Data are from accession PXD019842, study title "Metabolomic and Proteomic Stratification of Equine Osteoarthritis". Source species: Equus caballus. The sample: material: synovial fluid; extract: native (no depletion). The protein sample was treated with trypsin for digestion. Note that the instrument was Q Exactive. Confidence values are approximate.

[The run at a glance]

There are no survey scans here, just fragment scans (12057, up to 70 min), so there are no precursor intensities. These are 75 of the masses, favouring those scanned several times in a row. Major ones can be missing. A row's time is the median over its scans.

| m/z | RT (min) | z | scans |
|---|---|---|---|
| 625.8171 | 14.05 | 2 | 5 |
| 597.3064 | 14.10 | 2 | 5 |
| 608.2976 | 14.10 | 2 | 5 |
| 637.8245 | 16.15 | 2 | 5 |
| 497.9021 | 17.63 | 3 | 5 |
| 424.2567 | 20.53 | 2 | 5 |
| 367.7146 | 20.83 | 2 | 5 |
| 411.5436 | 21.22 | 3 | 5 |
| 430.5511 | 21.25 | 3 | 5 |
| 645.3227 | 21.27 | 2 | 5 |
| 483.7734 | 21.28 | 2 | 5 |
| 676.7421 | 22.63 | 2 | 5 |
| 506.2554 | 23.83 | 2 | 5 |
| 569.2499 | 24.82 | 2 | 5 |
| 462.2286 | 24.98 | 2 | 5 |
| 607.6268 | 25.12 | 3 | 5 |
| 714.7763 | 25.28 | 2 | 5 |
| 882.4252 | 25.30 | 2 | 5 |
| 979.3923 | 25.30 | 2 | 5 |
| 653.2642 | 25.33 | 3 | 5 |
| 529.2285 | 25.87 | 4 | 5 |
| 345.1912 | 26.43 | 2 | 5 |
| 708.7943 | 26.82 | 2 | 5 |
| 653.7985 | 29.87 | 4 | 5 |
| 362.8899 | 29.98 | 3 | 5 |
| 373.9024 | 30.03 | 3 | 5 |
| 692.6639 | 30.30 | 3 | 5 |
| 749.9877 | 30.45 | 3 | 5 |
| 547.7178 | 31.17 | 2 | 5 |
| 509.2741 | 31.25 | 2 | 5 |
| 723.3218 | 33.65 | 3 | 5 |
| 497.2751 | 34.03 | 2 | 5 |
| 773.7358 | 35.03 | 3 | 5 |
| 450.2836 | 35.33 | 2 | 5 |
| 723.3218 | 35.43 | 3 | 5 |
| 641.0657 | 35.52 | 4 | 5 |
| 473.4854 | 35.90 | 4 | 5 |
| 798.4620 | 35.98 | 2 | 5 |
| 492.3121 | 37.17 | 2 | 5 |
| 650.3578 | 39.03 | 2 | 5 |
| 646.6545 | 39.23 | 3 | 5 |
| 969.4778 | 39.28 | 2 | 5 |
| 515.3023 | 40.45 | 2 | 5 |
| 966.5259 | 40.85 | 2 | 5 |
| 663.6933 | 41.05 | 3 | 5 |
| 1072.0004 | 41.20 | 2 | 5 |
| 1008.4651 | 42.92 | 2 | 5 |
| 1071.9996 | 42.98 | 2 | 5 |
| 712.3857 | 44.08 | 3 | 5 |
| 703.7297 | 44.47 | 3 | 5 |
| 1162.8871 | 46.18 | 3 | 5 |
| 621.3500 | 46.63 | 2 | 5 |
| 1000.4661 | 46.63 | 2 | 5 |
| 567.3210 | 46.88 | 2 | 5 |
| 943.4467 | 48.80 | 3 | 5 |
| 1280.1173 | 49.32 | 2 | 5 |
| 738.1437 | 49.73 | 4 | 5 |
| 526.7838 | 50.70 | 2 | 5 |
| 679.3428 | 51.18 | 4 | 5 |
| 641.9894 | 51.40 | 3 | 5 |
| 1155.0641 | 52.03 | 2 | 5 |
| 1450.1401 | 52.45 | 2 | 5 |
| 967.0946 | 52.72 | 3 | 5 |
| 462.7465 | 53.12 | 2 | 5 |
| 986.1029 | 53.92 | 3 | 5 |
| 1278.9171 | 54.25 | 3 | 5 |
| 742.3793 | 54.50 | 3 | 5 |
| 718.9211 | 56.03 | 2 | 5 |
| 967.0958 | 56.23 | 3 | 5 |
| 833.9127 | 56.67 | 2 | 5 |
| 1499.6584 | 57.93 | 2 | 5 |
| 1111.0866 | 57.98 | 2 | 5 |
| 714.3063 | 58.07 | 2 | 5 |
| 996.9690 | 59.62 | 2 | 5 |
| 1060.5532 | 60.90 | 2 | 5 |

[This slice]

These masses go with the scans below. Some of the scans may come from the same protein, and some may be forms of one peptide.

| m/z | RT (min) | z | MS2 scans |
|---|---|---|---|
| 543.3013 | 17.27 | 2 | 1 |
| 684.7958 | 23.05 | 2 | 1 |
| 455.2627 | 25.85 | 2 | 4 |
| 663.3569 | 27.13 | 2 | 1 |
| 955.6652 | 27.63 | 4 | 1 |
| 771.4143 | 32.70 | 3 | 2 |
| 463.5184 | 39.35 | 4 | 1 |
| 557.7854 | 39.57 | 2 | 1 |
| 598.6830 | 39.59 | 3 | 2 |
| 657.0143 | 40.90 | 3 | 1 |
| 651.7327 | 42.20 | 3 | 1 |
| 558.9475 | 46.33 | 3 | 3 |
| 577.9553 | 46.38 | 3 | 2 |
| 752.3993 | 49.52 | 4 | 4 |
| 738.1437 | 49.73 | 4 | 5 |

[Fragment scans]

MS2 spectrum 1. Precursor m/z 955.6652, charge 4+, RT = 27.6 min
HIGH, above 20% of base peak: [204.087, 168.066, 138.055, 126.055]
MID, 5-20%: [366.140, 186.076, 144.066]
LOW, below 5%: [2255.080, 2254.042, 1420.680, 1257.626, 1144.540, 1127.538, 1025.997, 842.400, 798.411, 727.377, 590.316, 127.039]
Top candidate: SSLNQTYIC(+57.02)SVAHPASSTK, glycosylated (about 1769 Da of glycan, composition uncertain)
Reliability: 0.90
Close rivals: none
Protein: Immunoglobulin heavy constant mu (IGHM, H9GZQ9)
Fragment annotation: 138.055 (HexNAc fragment oxonium), 144.066 (HexNAc fragment oxonium), 168.066 (HexNAc-2H2O oxonium), 186.076 (HexNAc-H2O oxonium), 204.087 (HexNAc oxonium), 366.140 (HexHexNAc oxonium), 590.316 (y6), 727.377 (y7), 798.411 (y8), 1025.997 (Y0(2+)), 1127.538 (Y1(2+)), 1144.540 (y11), 1257.626 (y12), 1420.680 (y13), 2254.042 (Y1)

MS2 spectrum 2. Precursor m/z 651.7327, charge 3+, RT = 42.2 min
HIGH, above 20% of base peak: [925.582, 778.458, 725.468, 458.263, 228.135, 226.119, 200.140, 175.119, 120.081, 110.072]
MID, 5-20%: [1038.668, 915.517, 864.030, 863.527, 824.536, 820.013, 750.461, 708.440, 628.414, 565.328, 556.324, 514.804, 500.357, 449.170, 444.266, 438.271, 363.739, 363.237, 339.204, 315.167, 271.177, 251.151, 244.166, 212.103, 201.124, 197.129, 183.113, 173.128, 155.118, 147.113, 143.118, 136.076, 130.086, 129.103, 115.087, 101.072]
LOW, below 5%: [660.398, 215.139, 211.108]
Top candidate: NLSPRPIHLTVPQLVLR
Reliability: 0.99
Close rivals: none
Protein: Angiotensinogen (AGT, F6W4R2)
Fragment annotation: 101.072 (immonium Q), 110.072 (immonium H), 173.128 (internal LS-CO), 175.119 (y1), 183.113 (internal LS-H2O), 197.129 (internal VP), 200.140 (a2), 201.124 (internal LS), 211.108 (b2-NH3), 215.139 (internal LT), 226.119 (internal PQ), 228.135 (b2), 251.151 (internal IH), 271.177 (y2-NH3), 315.167 (b3), 339.204 (internal PQL), 363.237 (y6(2+)), 438.271 (internal VPQL), 458.263 (b8(2+)), 500.357 (y4), 514.804 (b9(2+)), 556.324 (b10-H2O(2+)), 565.328 (b10(2+)), 628.414 (y5), 708.440 (y6-NH3), 725.468 (y6), 750.461 (a7), 778.458 (b7), 820.013 (y14(2+)), 824.536 (y7), 863.527 (y15(2+)), 864.030 (y15(2+) isotope), 915.517 (b8), 925.582 (y8), 1038.668 (y9)

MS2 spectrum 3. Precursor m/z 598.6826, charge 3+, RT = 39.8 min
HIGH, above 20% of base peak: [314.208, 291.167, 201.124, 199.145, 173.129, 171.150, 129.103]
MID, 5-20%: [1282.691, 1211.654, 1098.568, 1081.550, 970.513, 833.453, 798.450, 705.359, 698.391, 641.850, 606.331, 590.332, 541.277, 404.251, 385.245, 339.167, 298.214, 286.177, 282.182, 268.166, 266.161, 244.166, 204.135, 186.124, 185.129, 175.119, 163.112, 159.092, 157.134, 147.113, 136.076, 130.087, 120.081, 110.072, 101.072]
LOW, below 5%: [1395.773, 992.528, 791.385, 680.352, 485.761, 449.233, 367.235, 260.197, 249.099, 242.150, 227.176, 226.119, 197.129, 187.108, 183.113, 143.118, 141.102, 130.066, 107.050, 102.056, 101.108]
Top candidate: VVSILAIQHKDWLSGK
Reliability: 0.99
Close rivals: none
Protein: Immunoglobulin heavy constant mu (IGHM, A0A5F5PLA4)
Fragment annotation: 101.072 (immonium Q), 101.108 (immonium K), 110.072 (immonium H), 129.103 (y1-H2O), 130.087 (y1-NH3), 147.113 (y1), 157.134 (internal LA-CO), 159.092 (immonium W), 171.150 (a2), 173.129 (internal SI-CO), 183.113 (internal SI-H2O), 185.129 (internal LA), 186.124 (y2-H2O), 187.108 (y2-NH3), 199.145 (b2), 201.124 (internal SI), 204.135 (y2), 227.176 (internal IL), 242.150 (internal IQ), 266.161 (internal HK), 268.166 (b3-H2O), 286.177 (b3), 291.167 (y3), 298.214 (internal ILA), 314.208 (internal SIL), 385.245 (internal SILA), 404.251 (y4), 485.761 (y8(2+)), 541.277 (y9-NH3(2+)), 590.332 (y5), 606.331 (y10(2+)), 641.850 (y11(2+)), 698.391 (y12(2+)), 705.359 (y6), 798.450 (y14(2+)), 833.453 (y7), 970.513 (y8), 1081.550 (y9-NH3), 1098.568 (y9), 1211.654 (y10), 1282.691 (y11), 1395.773 (y12)

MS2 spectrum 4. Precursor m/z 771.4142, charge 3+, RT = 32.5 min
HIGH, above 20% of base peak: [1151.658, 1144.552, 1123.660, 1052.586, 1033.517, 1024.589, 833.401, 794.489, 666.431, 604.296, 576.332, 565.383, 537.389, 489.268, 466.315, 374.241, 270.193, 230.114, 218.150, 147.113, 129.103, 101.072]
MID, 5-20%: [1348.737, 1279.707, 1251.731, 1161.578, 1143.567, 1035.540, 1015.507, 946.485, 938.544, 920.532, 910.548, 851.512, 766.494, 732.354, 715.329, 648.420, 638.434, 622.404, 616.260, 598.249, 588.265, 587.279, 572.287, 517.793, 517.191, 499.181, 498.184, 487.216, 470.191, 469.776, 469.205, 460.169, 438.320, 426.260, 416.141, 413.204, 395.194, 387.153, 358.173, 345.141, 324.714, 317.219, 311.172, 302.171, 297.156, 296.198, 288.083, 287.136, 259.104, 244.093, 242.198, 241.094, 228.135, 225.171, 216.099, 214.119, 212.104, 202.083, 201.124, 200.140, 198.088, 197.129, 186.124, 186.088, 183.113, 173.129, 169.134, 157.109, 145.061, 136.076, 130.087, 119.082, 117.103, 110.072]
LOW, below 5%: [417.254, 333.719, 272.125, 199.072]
Top candidate: RIPVVTQGSNVQSLTQDDGVAK
Reliability: 0.99
Close rivals: none
Protein: Complement C3 (C3, A0A9L0RG95)
Fragment annotation: 101.072 (immonium Q), 129.103 (y1-H2O), 130.087 (y1-NH3), 145.061 (internal GS), 147.113 (y1), 169.134 (internal PV-CO), 186.088 (internal QG), 186.124 (internal NV-CO), 197.129 (internal PV), 198.088 (internal QS-H2O), 200.140 (y2-H2O), 201.124 (y2-NH3), 202.083 (internal SN), 212.104 (internal TQ-H2O), 214.119 (internal NV), 216.099 (internal QS), 218.150 (y2), 228.135 (internal VQ), 230.114 (internal TQ), 241.094 (internal GSN-H2O), 242.198 (a2), 244.093 (internal QD), 259.104 (internal GSN), 270.193 (b2), 272.125 (internal DGV), 287.136 (internal TQG), 288.083 (internal DDG), 296.198 (internal PVV), 302.171 (internal SLT), 317.219 (y3), 324.714 (b6-H2O(2+)), 333.719 (b6(2+)), 345.141 (internal TQD), 358.173 (internal GSNV), 374.241 (y4), 387.153 (internal DDGV), 416.141 (internal QDDG), 417.254 (b8-H2O(2+)), 426.260 (b8(2+)), 438.320 (a4), 460.169 (internal TQDD), 466.315 (b4), 469.776 (b9(2+)), 489.268 (y5), 517.793 (b10-H2O(2+)), 537.389 (a5), 565.383 (b5), 572.287 (y11-H2O(2+)), 576.332 (b11(2+)), 604.296 (y6), 638.434 (a6), 648.420 (b6-H2O), 666.431 (b6), 715.329 (y7-NH3), 732.354 (y7), 766.494 (a7), 794.489 (b7), 833.401 (y8), 851.512 (b8), 910.548 (a9), 920.532 (b9-H2O), 938.544 (b9), 946.485 (y9), 1015.507 (y10-H2O), 1024.589 (a10), 1033.517 (y10), 1052.586 (b10), 1123.660 (a11), 1143.567 (y11-H2O), 1144.552 (y11-NH3), 1151.658 (b11), 1161.578 (y11), 1279.707 (b12), 1348.737 (b13-H2O)

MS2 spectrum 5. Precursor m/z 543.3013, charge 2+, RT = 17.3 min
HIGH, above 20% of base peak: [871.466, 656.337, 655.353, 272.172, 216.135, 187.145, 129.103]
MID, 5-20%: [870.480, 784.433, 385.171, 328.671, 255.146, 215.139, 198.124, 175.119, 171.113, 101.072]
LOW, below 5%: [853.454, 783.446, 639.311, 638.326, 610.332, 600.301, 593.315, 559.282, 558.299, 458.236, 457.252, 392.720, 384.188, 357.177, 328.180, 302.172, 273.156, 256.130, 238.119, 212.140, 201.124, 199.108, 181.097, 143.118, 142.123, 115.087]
Top candidate: TISKPTGQ(+0.98)PR
Reliability: 0.90
Close rivals: none
Protein: Immunoglobulin heavy constant mu (IGHM, A0A5F5PLA4)
Fragment annotation: 171.113 (internal PT-CO), 175.119 (y1), 181.097 (internal PT-H2O), 187.145 (a2), 198.124 (internal SK-H2O), 199.108 (internal PT), 201.124 (internal IS), 215.139 (b2), 216.135 (internal SK), 238.119 (internal PTG-H2O), 255.146 (y2-NH3), 256.130 (internal PTG), 272.172 (y2), 302.172 (b3), 328.671 (y6(2+)), 384.188 (y3-NH3), 385.171 (internal PTGQ(+0.98)), 392.720 (y7(2+)), 458.236 (y4), 559.282 (y5), 638.326 (y6-H2O), 639.311 (y6-NH3), 656.337 (y6), 784.433 (y7), 853.454 (y8-H2O), 871.466 (y8)

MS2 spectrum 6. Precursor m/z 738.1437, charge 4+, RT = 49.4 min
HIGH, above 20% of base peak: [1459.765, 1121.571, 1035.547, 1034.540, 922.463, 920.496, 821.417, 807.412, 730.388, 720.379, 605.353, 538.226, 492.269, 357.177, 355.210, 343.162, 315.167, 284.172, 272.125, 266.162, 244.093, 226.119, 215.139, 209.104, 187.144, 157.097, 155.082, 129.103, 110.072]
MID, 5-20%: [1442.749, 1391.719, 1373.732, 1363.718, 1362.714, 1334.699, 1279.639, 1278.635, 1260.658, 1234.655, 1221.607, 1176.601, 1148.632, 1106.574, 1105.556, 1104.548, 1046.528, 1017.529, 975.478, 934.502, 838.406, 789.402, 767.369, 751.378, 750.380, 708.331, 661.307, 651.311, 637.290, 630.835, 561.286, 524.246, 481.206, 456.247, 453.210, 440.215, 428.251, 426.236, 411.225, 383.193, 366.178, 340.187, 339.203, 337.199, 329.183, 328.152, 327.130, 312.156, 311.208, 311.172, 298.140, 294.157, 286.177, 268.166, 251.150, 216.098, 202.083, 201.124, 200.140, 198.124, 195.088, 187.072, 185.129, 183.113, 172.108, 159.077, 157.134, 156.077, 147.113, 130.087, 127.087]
Top candidate: VGDALTLAVGHLDDLPGALSNLSDLHAHK
Reliability: 0.99
Close rivals: none
Protein: Hemoglobin subunit alpha (HBA, P01958) (or a close relative)
Fragment annotation: 110.072 (immonium H), 127.087 (internal PG-CO), 129.103 (a2), 130.087 (y1-NH3), 147.113 (y1), 155.082 (internal PG), 157.097 (b2), 157.134 (internal AL-CO), 159.077 (internal DA-CO), 183.113 (internal LS-H2O), 185.129 (internal AL), 187.072 (internal DA), 187.144 (internal LT-CO), 195.088 (internal GH), 201.124 (internal LS), 202.083 (internal SN), 209.104 (internal HA), 215.139 (internal LT), 226.119 (internal PGA), 244.093 (internal GDA), 251.150 (internal HL), 266.162 (y2-H2O), 268.166 (internal LPG), 272.125 (b3), 284.172 (y2), 286.177 (internal ALT), 294.157 (internal VGH), 315.167 (a4), 329.183 (internal GALS), 337.199 (y3-H2O), 339.203 (internal LPGA), 343.162 (b4), 355.210 (y3), 357.177 (internal GDAL), 366.178 (internal HLD), 383.193 (internal DLPG), 426.236 (internal PGALS), 428.251 (a5), 453.210 (internal SDLH), 456.247 (b5), 481.206 (internal HLDD), 492.269 (y4), 561.286 (y10(2+)), 605.353 (y5), 720.379 (y6), 730.388 (y14(2+)), 789.402 (y7-H2O), 807.412 (y7), 920.496 (y8), 1034.540 (y9), 1046.528 (y20-H2O(2+)), 1104.548 (y10-NH3), 1105.556 (y10-NH3 isotope), 1121.571 (y10), 1234.655 (y11), 1362.714 (y13), 1363.718 (y13 isotope), 1442.749 (y14-NH3), 1459.765 (y14)

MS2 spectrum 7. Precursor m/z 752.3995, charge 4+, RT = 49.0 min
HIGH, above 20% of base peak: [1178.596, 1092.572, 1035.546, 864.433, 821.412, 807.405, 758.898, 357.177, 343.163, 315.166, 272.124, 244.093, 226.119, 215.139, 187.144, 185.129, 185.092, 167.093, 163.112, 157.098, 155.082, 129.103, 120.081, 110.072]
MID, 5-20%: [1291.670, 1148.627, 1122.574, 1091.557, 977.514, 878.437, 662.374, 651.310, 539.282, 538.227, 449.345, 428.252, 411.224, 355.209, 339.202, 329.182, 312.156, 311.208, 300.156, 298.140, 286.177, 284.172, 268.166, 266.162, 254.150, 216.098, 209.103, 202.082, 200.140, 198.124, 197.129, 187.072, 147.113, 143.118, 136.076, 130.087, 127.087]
Top candidate: VGDALTLAVGHLDDLPGALSNLSDLH(+57.02)AHK
Reliability: 0.40
Close rivals: none
Protein: Hemoglobin subunit alpha (HBA, P01958) (or a close relative), if the peptide is right
Fragment annotation: 110.072 (immonium H), 129.103 (a2), 130.087 (y1-NH3), 147.113 (y1), 157.098 (b2), 226.119 (internal PGA), 244.093 (internal GDA), 266.162 (y2-H2O), 268.166 (internal LPG), 272.124 (b3), 284.172 (y2), 286.177 (internal ALT), 300.156 (internal DAL), 315.166 (a4), 329.182 (internal GALS), 339.202 (internal LPGA), 343.163 (b4), 355.209 (y3), 357.177 (internal GDAL), 428.252 (internal LSNL), 539.282 (b6-H2O), 662.374 (y5), 758.898 (y14(2+)), 864.433 (y7), 977.514 (y8), 1091.557 (y9), 1178.596 (y10), 1291.670 (y11)

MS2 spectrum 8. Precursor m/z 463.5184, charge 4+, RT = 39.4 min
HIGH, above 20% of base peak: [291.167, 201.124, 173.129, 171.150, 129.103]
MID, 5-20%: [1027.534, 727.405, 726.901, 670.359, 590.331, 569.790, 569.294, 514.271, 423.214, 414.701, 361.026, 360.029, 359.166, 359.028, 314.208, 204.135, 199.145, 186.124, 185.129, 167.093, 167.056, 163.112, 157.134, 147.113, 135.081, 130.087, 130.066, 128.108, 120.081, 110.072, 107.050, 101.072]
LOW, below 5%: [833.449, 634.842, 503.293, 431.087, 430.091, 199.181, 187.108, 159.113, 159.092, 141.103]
Against scan 3, the neutral mass is about 57.02 Da heavier. The peaks in common include that scan's b2, y1, y2, y3, y5 and y7. Shifted by that mass, divided by the ion's charge: that scan's y8 to 1027.534, y8(2+) to 514.271, y10(2+) to 634.842, y11(2+) to 670.359, y12(2+) to 726.901.
Top candidate: VVSILAIQH(+57.02)KDWLSGK
Reliability: 0.70
Close rivals: none
Protein: Immunoglobulin heavy constant mu (IGHM, A0A5F5PLA4), if the peptide is right
Fragment annotation: 101.072 (immonium Q), 110.072 (immonium H), 129.103 (y1-H2O), 130.087 (y1-NH3), 147.113 (y1), 159.092 (immonium W), 171.150 (a2), 186.124 (y2-H2O), 187.108 (y2-NH3), 199.145 (b2), 204.135 (y2), 291.167 (y3), 314.208 (internal SIL), 514.271 (y8(2+)), 569.294 (y9-H2O(2+)), 569.790 (y9-NH3(2+)), 590.331 (y5), 634.842 (y10(2+)), 670.359 (y11(2+)), 726.901 (y12(2+)), 727.405 (y12(2+) isotope), 833.449 (y7), 1027.534 (y8)

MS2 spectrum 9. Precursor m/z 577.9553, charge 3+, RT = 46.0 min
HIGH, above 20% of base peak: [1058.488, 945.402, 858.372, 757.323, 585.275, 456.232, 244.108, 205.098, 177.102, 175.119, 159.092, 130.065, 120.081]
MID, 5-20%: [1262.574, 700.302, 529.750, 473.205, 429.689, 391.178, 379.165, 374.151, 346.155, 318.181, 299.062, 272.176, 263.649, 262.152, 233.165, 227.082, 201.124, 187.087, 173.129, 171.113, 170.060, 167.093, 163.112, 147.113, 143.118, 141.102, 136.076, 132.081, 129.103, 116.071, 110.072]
Top candidate: LGIWGFLSTGDEH(+57.02)SR
Reliability: 0.90
Close rivals: none
Protein: Carboxylic ester hydrolase (LOC100050685, A0A9L0SFT5)
Fragment annotation: 110.072 (immonium H), 120.081 (immonium F), 143.118 (a2), 159.092 (immonium W), 171.113 (b2), 173.129 (internal LS-CO), 175.119 (y1), 177.102 (internal GF-CO), 201.124 (internal LS), 205.098 (internal GF), 244.108 (internal WG), 262.152 (y2), 318.181 (internal GFL), 379.165 (y6(2+)), 391.178 (internal WGF), 429.689 (y7(2+)), 456.232 (y3), 473.205 (y8(2+)), 529.750 (y9(2+)), 585.275 (y4), 700.302 (y5), 757.323 (y6), 858.372 (y7), 945.402 (y8), 1058.488 (y9), 1262.574 (y11)

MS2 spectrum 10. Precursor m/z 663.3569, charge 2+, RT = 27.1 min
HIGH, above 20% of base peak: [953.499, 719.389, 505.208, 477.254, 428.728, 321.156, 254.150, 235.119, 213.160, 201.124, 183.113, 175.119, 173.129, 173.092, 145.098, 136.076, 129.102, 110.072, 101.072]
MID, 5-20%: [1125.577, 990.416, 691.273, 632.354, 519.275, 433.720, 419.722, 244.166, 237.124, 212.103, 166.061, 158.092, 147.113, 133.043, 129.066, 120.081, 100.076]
Top candidate: VTATPHSLC(+57.02)ALR
Reliability: 0.99
Close rivals: none
Protein: Pregnancy zone protein (LOC100061763, F6REX3)
Fragment annotation: 110.072 (immonium H), 133.043 (immonium C(cam)), 145.098 (internal TA-CO), 158.092 (y1-NH3), 173.092 (internal TA), 173.129 (a2), 175.119 (y1), 183.113 (b2-H2O), 201.124 (b2), 235.119 (internal PH), 244.166 (a3), 254.150 (b3-H2O), 419.722 (y7-H2O(2+)), 428.728 (y7(2+)), 477.254 (y8(2+)), 519.275 (y4), 632.354 (y5), 719.389 (y6), 953.499 (y8), 1125.577 (y10)

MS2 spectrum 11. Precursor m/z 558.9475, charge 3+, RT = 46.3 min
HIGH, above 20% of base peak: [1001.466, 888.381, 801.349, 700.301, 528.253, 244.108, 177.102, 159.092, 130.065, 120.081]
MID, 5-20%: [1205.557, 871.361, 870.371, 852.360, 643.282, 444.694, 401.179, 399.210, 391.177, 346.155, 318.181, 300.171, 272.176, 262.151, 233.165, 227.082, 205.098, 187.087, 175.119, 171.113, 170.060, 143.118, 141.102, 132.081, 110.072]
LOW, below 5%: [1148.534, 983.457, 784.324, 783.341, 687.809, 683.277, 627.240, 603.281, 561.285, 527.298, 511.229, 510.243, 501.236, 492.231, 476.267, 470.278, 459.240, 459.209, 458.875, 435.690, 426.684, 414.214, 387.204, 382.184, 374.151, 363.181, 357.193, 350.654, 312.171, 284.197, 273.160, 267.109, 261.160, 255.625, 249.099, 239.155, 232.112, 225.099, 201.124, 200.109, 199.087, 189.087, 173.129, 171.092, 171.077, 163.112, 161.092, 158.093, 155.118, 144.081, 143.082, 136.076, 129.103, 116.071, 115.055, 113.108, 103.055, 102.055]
Relative to scan 9, this peptide measures about 57.02 Da lighter. The peaks in common include scan 9's b2, y1 and y2. Shifted by that mass, divided by the ion's charge: scan 9's y3 to 399.210, y4 to 528.253, y5 to 643.282, y6 to 700.301, y6(2+) to 350.654.
Top candidate: LGIWGFLSTGDEHSR
Reliability: 0.99
Close rivals: none
Protein: Carboxylic ester hydrolase (LOC100050685, A0A9L0SFT5)
Fragment annotation: 102.055 (immonium E), 110.072 (immonium H), 120.081 (immonium F), 143.118 (a2), 158.093 (y1-NH3), 159.092 (immonium W), 161.092 (internal ST-CO), 171.077 (internal ST-H2O), 171.113 (b2), 173.129 (internal LS-CO), 175.119 (y1), 177.102 (internal GF-CO), 189.087 (internal ST), 200.109 (y3(2+)), 201.124 (internal LS), 205.098 (internal GF), 225.099 (internal HS), 233.165 (internal FL-CO), 244.108 (internal WG), 249.099 (internal EH-H2O), 255.625 (y4-H2O(2+)), 261.160 (internal FL), 262.151 (y2), 267.109 (internal EH), 272.176 (internal IW-CO), 284.197 (b3), 300.171 (internal IW), 318.181 (internal GFL), 350.654 (y6(2+)), 357.193 (internal GIW), 382.184 (y3-NH3), 391.177 (internal WGF), 399.210 (y3), 401.179 (y7(2+)), 414.214 (internal GIWG), 435.690 (y8-H2O(2+)), 444.694 (y8(2+)), 470.278 (b4), 492.231 (y9-H2O(2+)), 501.236 (y9(2+)), 510.243 (y4-H2O), 511.229 (y4-NH3), 527.298 (b5), 528.253 (y4), 603.281 (y11(2+)), 643.282 (y5), 683.277 (y6-NH3), 687.809 (y12-NH3(2+)), 700.301 (y6), 783.341 (y7-H2O), 784.324 (y7-NH3), 801.349 (y7), 870.371 (y8-H2O), 871.361 (y8-NH3), 888.381 (y8), 983.457 (y9-H2O), 1001.466 (y9), 1148.534 (y10), 1205.557 (y11)

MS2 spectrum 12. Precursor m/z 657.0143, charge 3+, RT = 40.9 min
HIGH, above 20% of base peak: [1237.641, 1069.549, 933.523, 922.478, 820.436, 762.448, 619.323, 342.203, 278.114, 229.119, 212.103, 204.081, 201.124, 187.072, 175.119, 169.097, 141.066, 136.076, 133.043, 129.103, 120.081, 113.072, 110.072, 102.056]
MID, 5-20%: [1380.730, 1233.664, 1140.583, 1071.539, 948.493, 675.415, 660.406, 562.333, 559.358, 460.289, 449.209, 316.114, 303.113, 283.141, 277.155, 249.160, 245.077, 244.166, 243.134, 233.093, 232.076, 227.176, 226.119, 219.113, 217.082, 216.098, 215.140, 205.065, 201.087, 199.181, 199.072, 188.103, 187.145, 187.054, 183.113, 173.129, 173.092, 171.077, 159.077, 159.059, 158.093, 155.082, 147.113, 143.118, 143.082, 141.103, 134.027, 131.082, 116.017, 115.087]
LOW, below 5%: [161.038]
Top candidate: VELLYNPAFC(+57.02)SLATSKR
Reliability: 0.99
Close rivals: none
Protein: Complement C3 (C3, A0A9L0RG95)
Fragment annotation: 102.056 (immonium E), 120.081 (immonium F), 133.043 (immonium C(cam)), 136.076 (immonium Y), 158.093 (y1-NH3), 175.119 (y1), 201.124 (a2), 229.119 (b2), 283.141 (internal NPA), 342.203 (b3), 562.333 (y5), 619.323 (y11(2+)), 675.415 (y6), 762.448 (y7), 922.478 (y8), 1069.549 (y9), 1140.583 (y10), 1237.641 (y11)

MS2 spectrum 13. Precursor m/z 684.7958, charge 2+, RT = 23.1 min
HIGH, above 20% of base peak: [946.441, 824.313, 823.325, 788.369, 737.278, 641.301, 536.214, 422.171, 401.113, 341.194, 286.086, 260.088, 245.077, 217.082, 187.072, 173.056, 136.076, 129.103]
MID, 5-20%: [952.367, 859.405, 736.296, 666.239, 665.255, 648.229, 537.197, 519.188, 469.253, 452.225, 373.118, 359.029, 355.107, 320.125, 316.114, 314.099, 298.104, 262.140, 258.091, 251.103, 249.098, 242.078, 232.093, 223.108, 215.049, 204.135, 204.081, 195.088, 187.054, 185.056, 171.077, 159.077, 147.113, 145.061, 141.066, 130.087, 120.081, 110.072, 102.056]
Top candidate: DGSYSAFGDQHGK
Reliability: 0.99
Close rivals: none
Protein: Alpha-2-macroglobulin (A2M, F6QAD8)
Fragment annotation: 110.072 (immonium H), 120.081 (immonium F), 129.103 (y1-H2O), 130.087 (y1-NH3), 136.076 (immonium Y), 145.061 (a2), 147.113 (y1), 173.056 (b2), 204.135 (y2), 232.093 (a3), 242.078 (b3-H2O), 260.088 (b3), 320.125 (internal FGD), 341.194 (y3), 452.225 (y4-NH3), 469.253 (y4), 641.301 (y6), 788.369 (y7), 859.405 (y8), 946.441 (y9)

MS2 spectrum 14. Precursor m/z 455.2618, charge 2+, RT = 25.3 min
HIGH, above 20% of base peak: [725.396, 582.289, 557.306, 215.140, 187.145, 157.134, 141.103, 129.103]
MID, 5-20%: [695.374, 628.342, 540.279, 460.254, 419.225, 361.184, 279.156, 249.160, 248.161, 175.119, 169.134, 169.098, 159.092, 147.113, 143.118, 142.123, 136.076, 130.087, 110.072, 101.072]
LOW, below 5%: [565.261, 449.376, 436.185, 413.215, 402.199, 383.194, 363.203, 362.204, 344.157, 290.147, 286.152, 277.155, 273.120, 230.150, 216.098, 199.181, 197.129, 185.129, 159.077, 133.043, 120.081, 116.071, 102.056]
Top candidate: ALPAPVE(+57.02)R
Reliability: 0.90
Close rivals: none
Protein: Immunoglobulin heavy constant mu (IGHM, A0A5F5PLA4)
Fragment annotation: 157.134 (a2), 175.119 (y1), 185.129 (b2), 279.156 (y4(2+)), 344.157 (y2-NH3), 361.184 (y2), 363.203 (y6(2+)), 383.194 (internal PVE(+57.02)), 460.254 (y3), 540.279 (y4-NH3), 557.306 (y4), 628.342 (y5), 725.396 (y6)

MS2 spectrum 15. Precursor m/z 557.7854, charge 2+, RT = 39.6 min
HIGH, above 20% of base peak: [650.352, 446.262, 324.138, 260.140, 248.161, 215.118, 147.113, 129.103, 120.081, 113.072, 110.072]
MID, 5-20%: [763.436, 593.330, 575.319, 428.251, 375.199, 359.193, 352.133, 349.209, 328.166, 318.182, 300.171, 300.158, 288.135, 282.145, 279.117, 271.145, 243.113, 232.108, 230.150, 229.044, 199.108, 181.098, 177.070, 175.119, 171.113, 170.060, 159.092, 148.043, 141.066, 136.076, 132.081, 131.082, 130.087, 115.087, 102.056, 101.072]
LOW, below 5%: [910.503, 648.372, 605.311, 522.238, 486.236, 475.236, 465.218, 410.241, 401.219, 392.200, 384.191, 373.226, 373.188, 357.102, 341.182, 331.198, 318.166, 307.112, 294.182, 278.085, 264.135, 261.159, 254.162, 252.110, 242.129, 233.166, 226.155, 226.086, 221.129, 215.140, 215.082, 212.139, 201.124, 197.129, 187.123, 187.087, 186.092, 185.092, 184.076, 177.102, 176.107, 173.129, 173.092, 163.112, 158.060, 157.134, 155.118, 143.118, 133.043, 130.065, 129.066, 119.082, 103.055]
Top candidate: (+57.02)-M(+15.99)FLGFPTTK
Reliability: 0.90
Close rivals: none
Protein: Hemoglobin subunit alpha (HBA, P01958) (or a close relative)
Fragment annotation: 120.081 (immonium F), 129.103 (y1-H2O), 130.087 (y1-NH3), 143.118 (internal LG-CO), 147.113 (y1), 171.113 (internal LG), 177.070 (a1), 181.098 (internal PT-H2O), 199.108 (internal PT), 215.118 (y4-NH3(2+)), 230.150 (y2-H2O), 233.166 (internal FL-CO), 248.161 (y2), 261.159 (internal FL), 282.145 (internal PTT-H2O), 288.135 (b2-CH4SO), 300.158 (internal PTT), 318.182 (internal FLG), 324.138 (a2), 331.198 (y3-H2O), 349.209 (y3), 352.133 (b2), 401.219 (b3-CH4SO), 428.251 (y4-H2O), 446.262 (y4), 465.218 (b3), 522.238 (b4), 575.319 (y5-H2O), 593.330 (y5), 605.311 (b5-CH4SO), 650.352 (y6), 763.436 (y7), 910.503 (y8)

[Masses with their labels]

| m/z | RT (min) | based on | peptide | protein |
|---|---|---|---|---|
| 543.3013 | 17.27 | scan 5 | TISKPTGQ(+0.98)PR | IGHM |
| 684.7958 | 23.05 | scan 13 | DGSYSAFGDQHGK | A2M |
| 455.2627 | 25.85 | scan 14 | ALPAPVE(+57.02)R | IGHM |
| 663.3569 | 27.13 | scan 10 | VTATPHSLC(+57.02)ALR | Pregnancy zone protein (F6REX3) |
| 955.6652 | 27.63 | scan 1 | SSLNQTYIC(+57.02)SVAHPASSTK with an N-glycan of about 1769 Da, composition not settled | IGHM |
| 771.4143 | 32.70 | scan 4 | RIPVVTQGSNVQSLTQDDGVAK | Complement C3 (A0A9L0RG95) |
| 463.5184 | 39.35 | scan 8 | VVSILAIQH(+57.02)KDWLSGK (uncertain) | IGHM, if the peptide is right |
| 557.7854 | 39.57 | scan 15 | (+57.02)-M(+15.99)FLGFPTTK | HBA (or a close relative) |
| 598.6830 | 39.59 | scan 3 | VVSILAIQHKDWLSGK | IGHM |
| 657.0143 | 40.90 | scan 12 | VELLYNPAFC(+57.02)SLATSKR | Complement C3 (A0A9L0RG95) |
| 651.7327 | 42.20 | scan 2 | NLSPRPIHLTVPQLVLR | AGT |
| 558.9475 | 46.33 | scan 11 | LGIWGFLSTGDEHSR | Carboxylic ester hydrolase (A0A9L0SFT5) |
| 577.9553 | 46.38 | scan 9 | LGIWGFLSTGDEH(+57.02)SR | Carboxylic ester hydrolase (A0A9L0SFT5) |
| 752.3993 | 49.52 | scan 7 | VGDALTLAVGHLDDLPGALSNLSDLH(+57.02)AHK (only a guess) | HBA (or a close relative), if the peptide is right |
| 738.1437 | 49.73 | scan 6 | VGDALTLAVGHLDDLPGALSNLSDLHAHK | HBA (or a close relative) |

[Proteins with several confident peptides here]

- Scans 3, 5 and 14: 3 peptides of Immunoglobulin heavy constant mu (IGHM, A0A5F5PLA4). These scans cover residues 309-324 and 334-351 of its 525 residues. Scan 8 may belong here too.
- Scans 4 and 12: 2 peptides of Complement C3 (C3, A0A9L0RG95). These scans cover residues 459-480 and 937-953 of its 1736 residues.
- Scans 6 and 15: 2 peptides of Hemoglobin subunit alpha (HBA, P01958). These scans cover residues 33-41 and 63-91 of its 142 residues. Scan 7 may belong here too.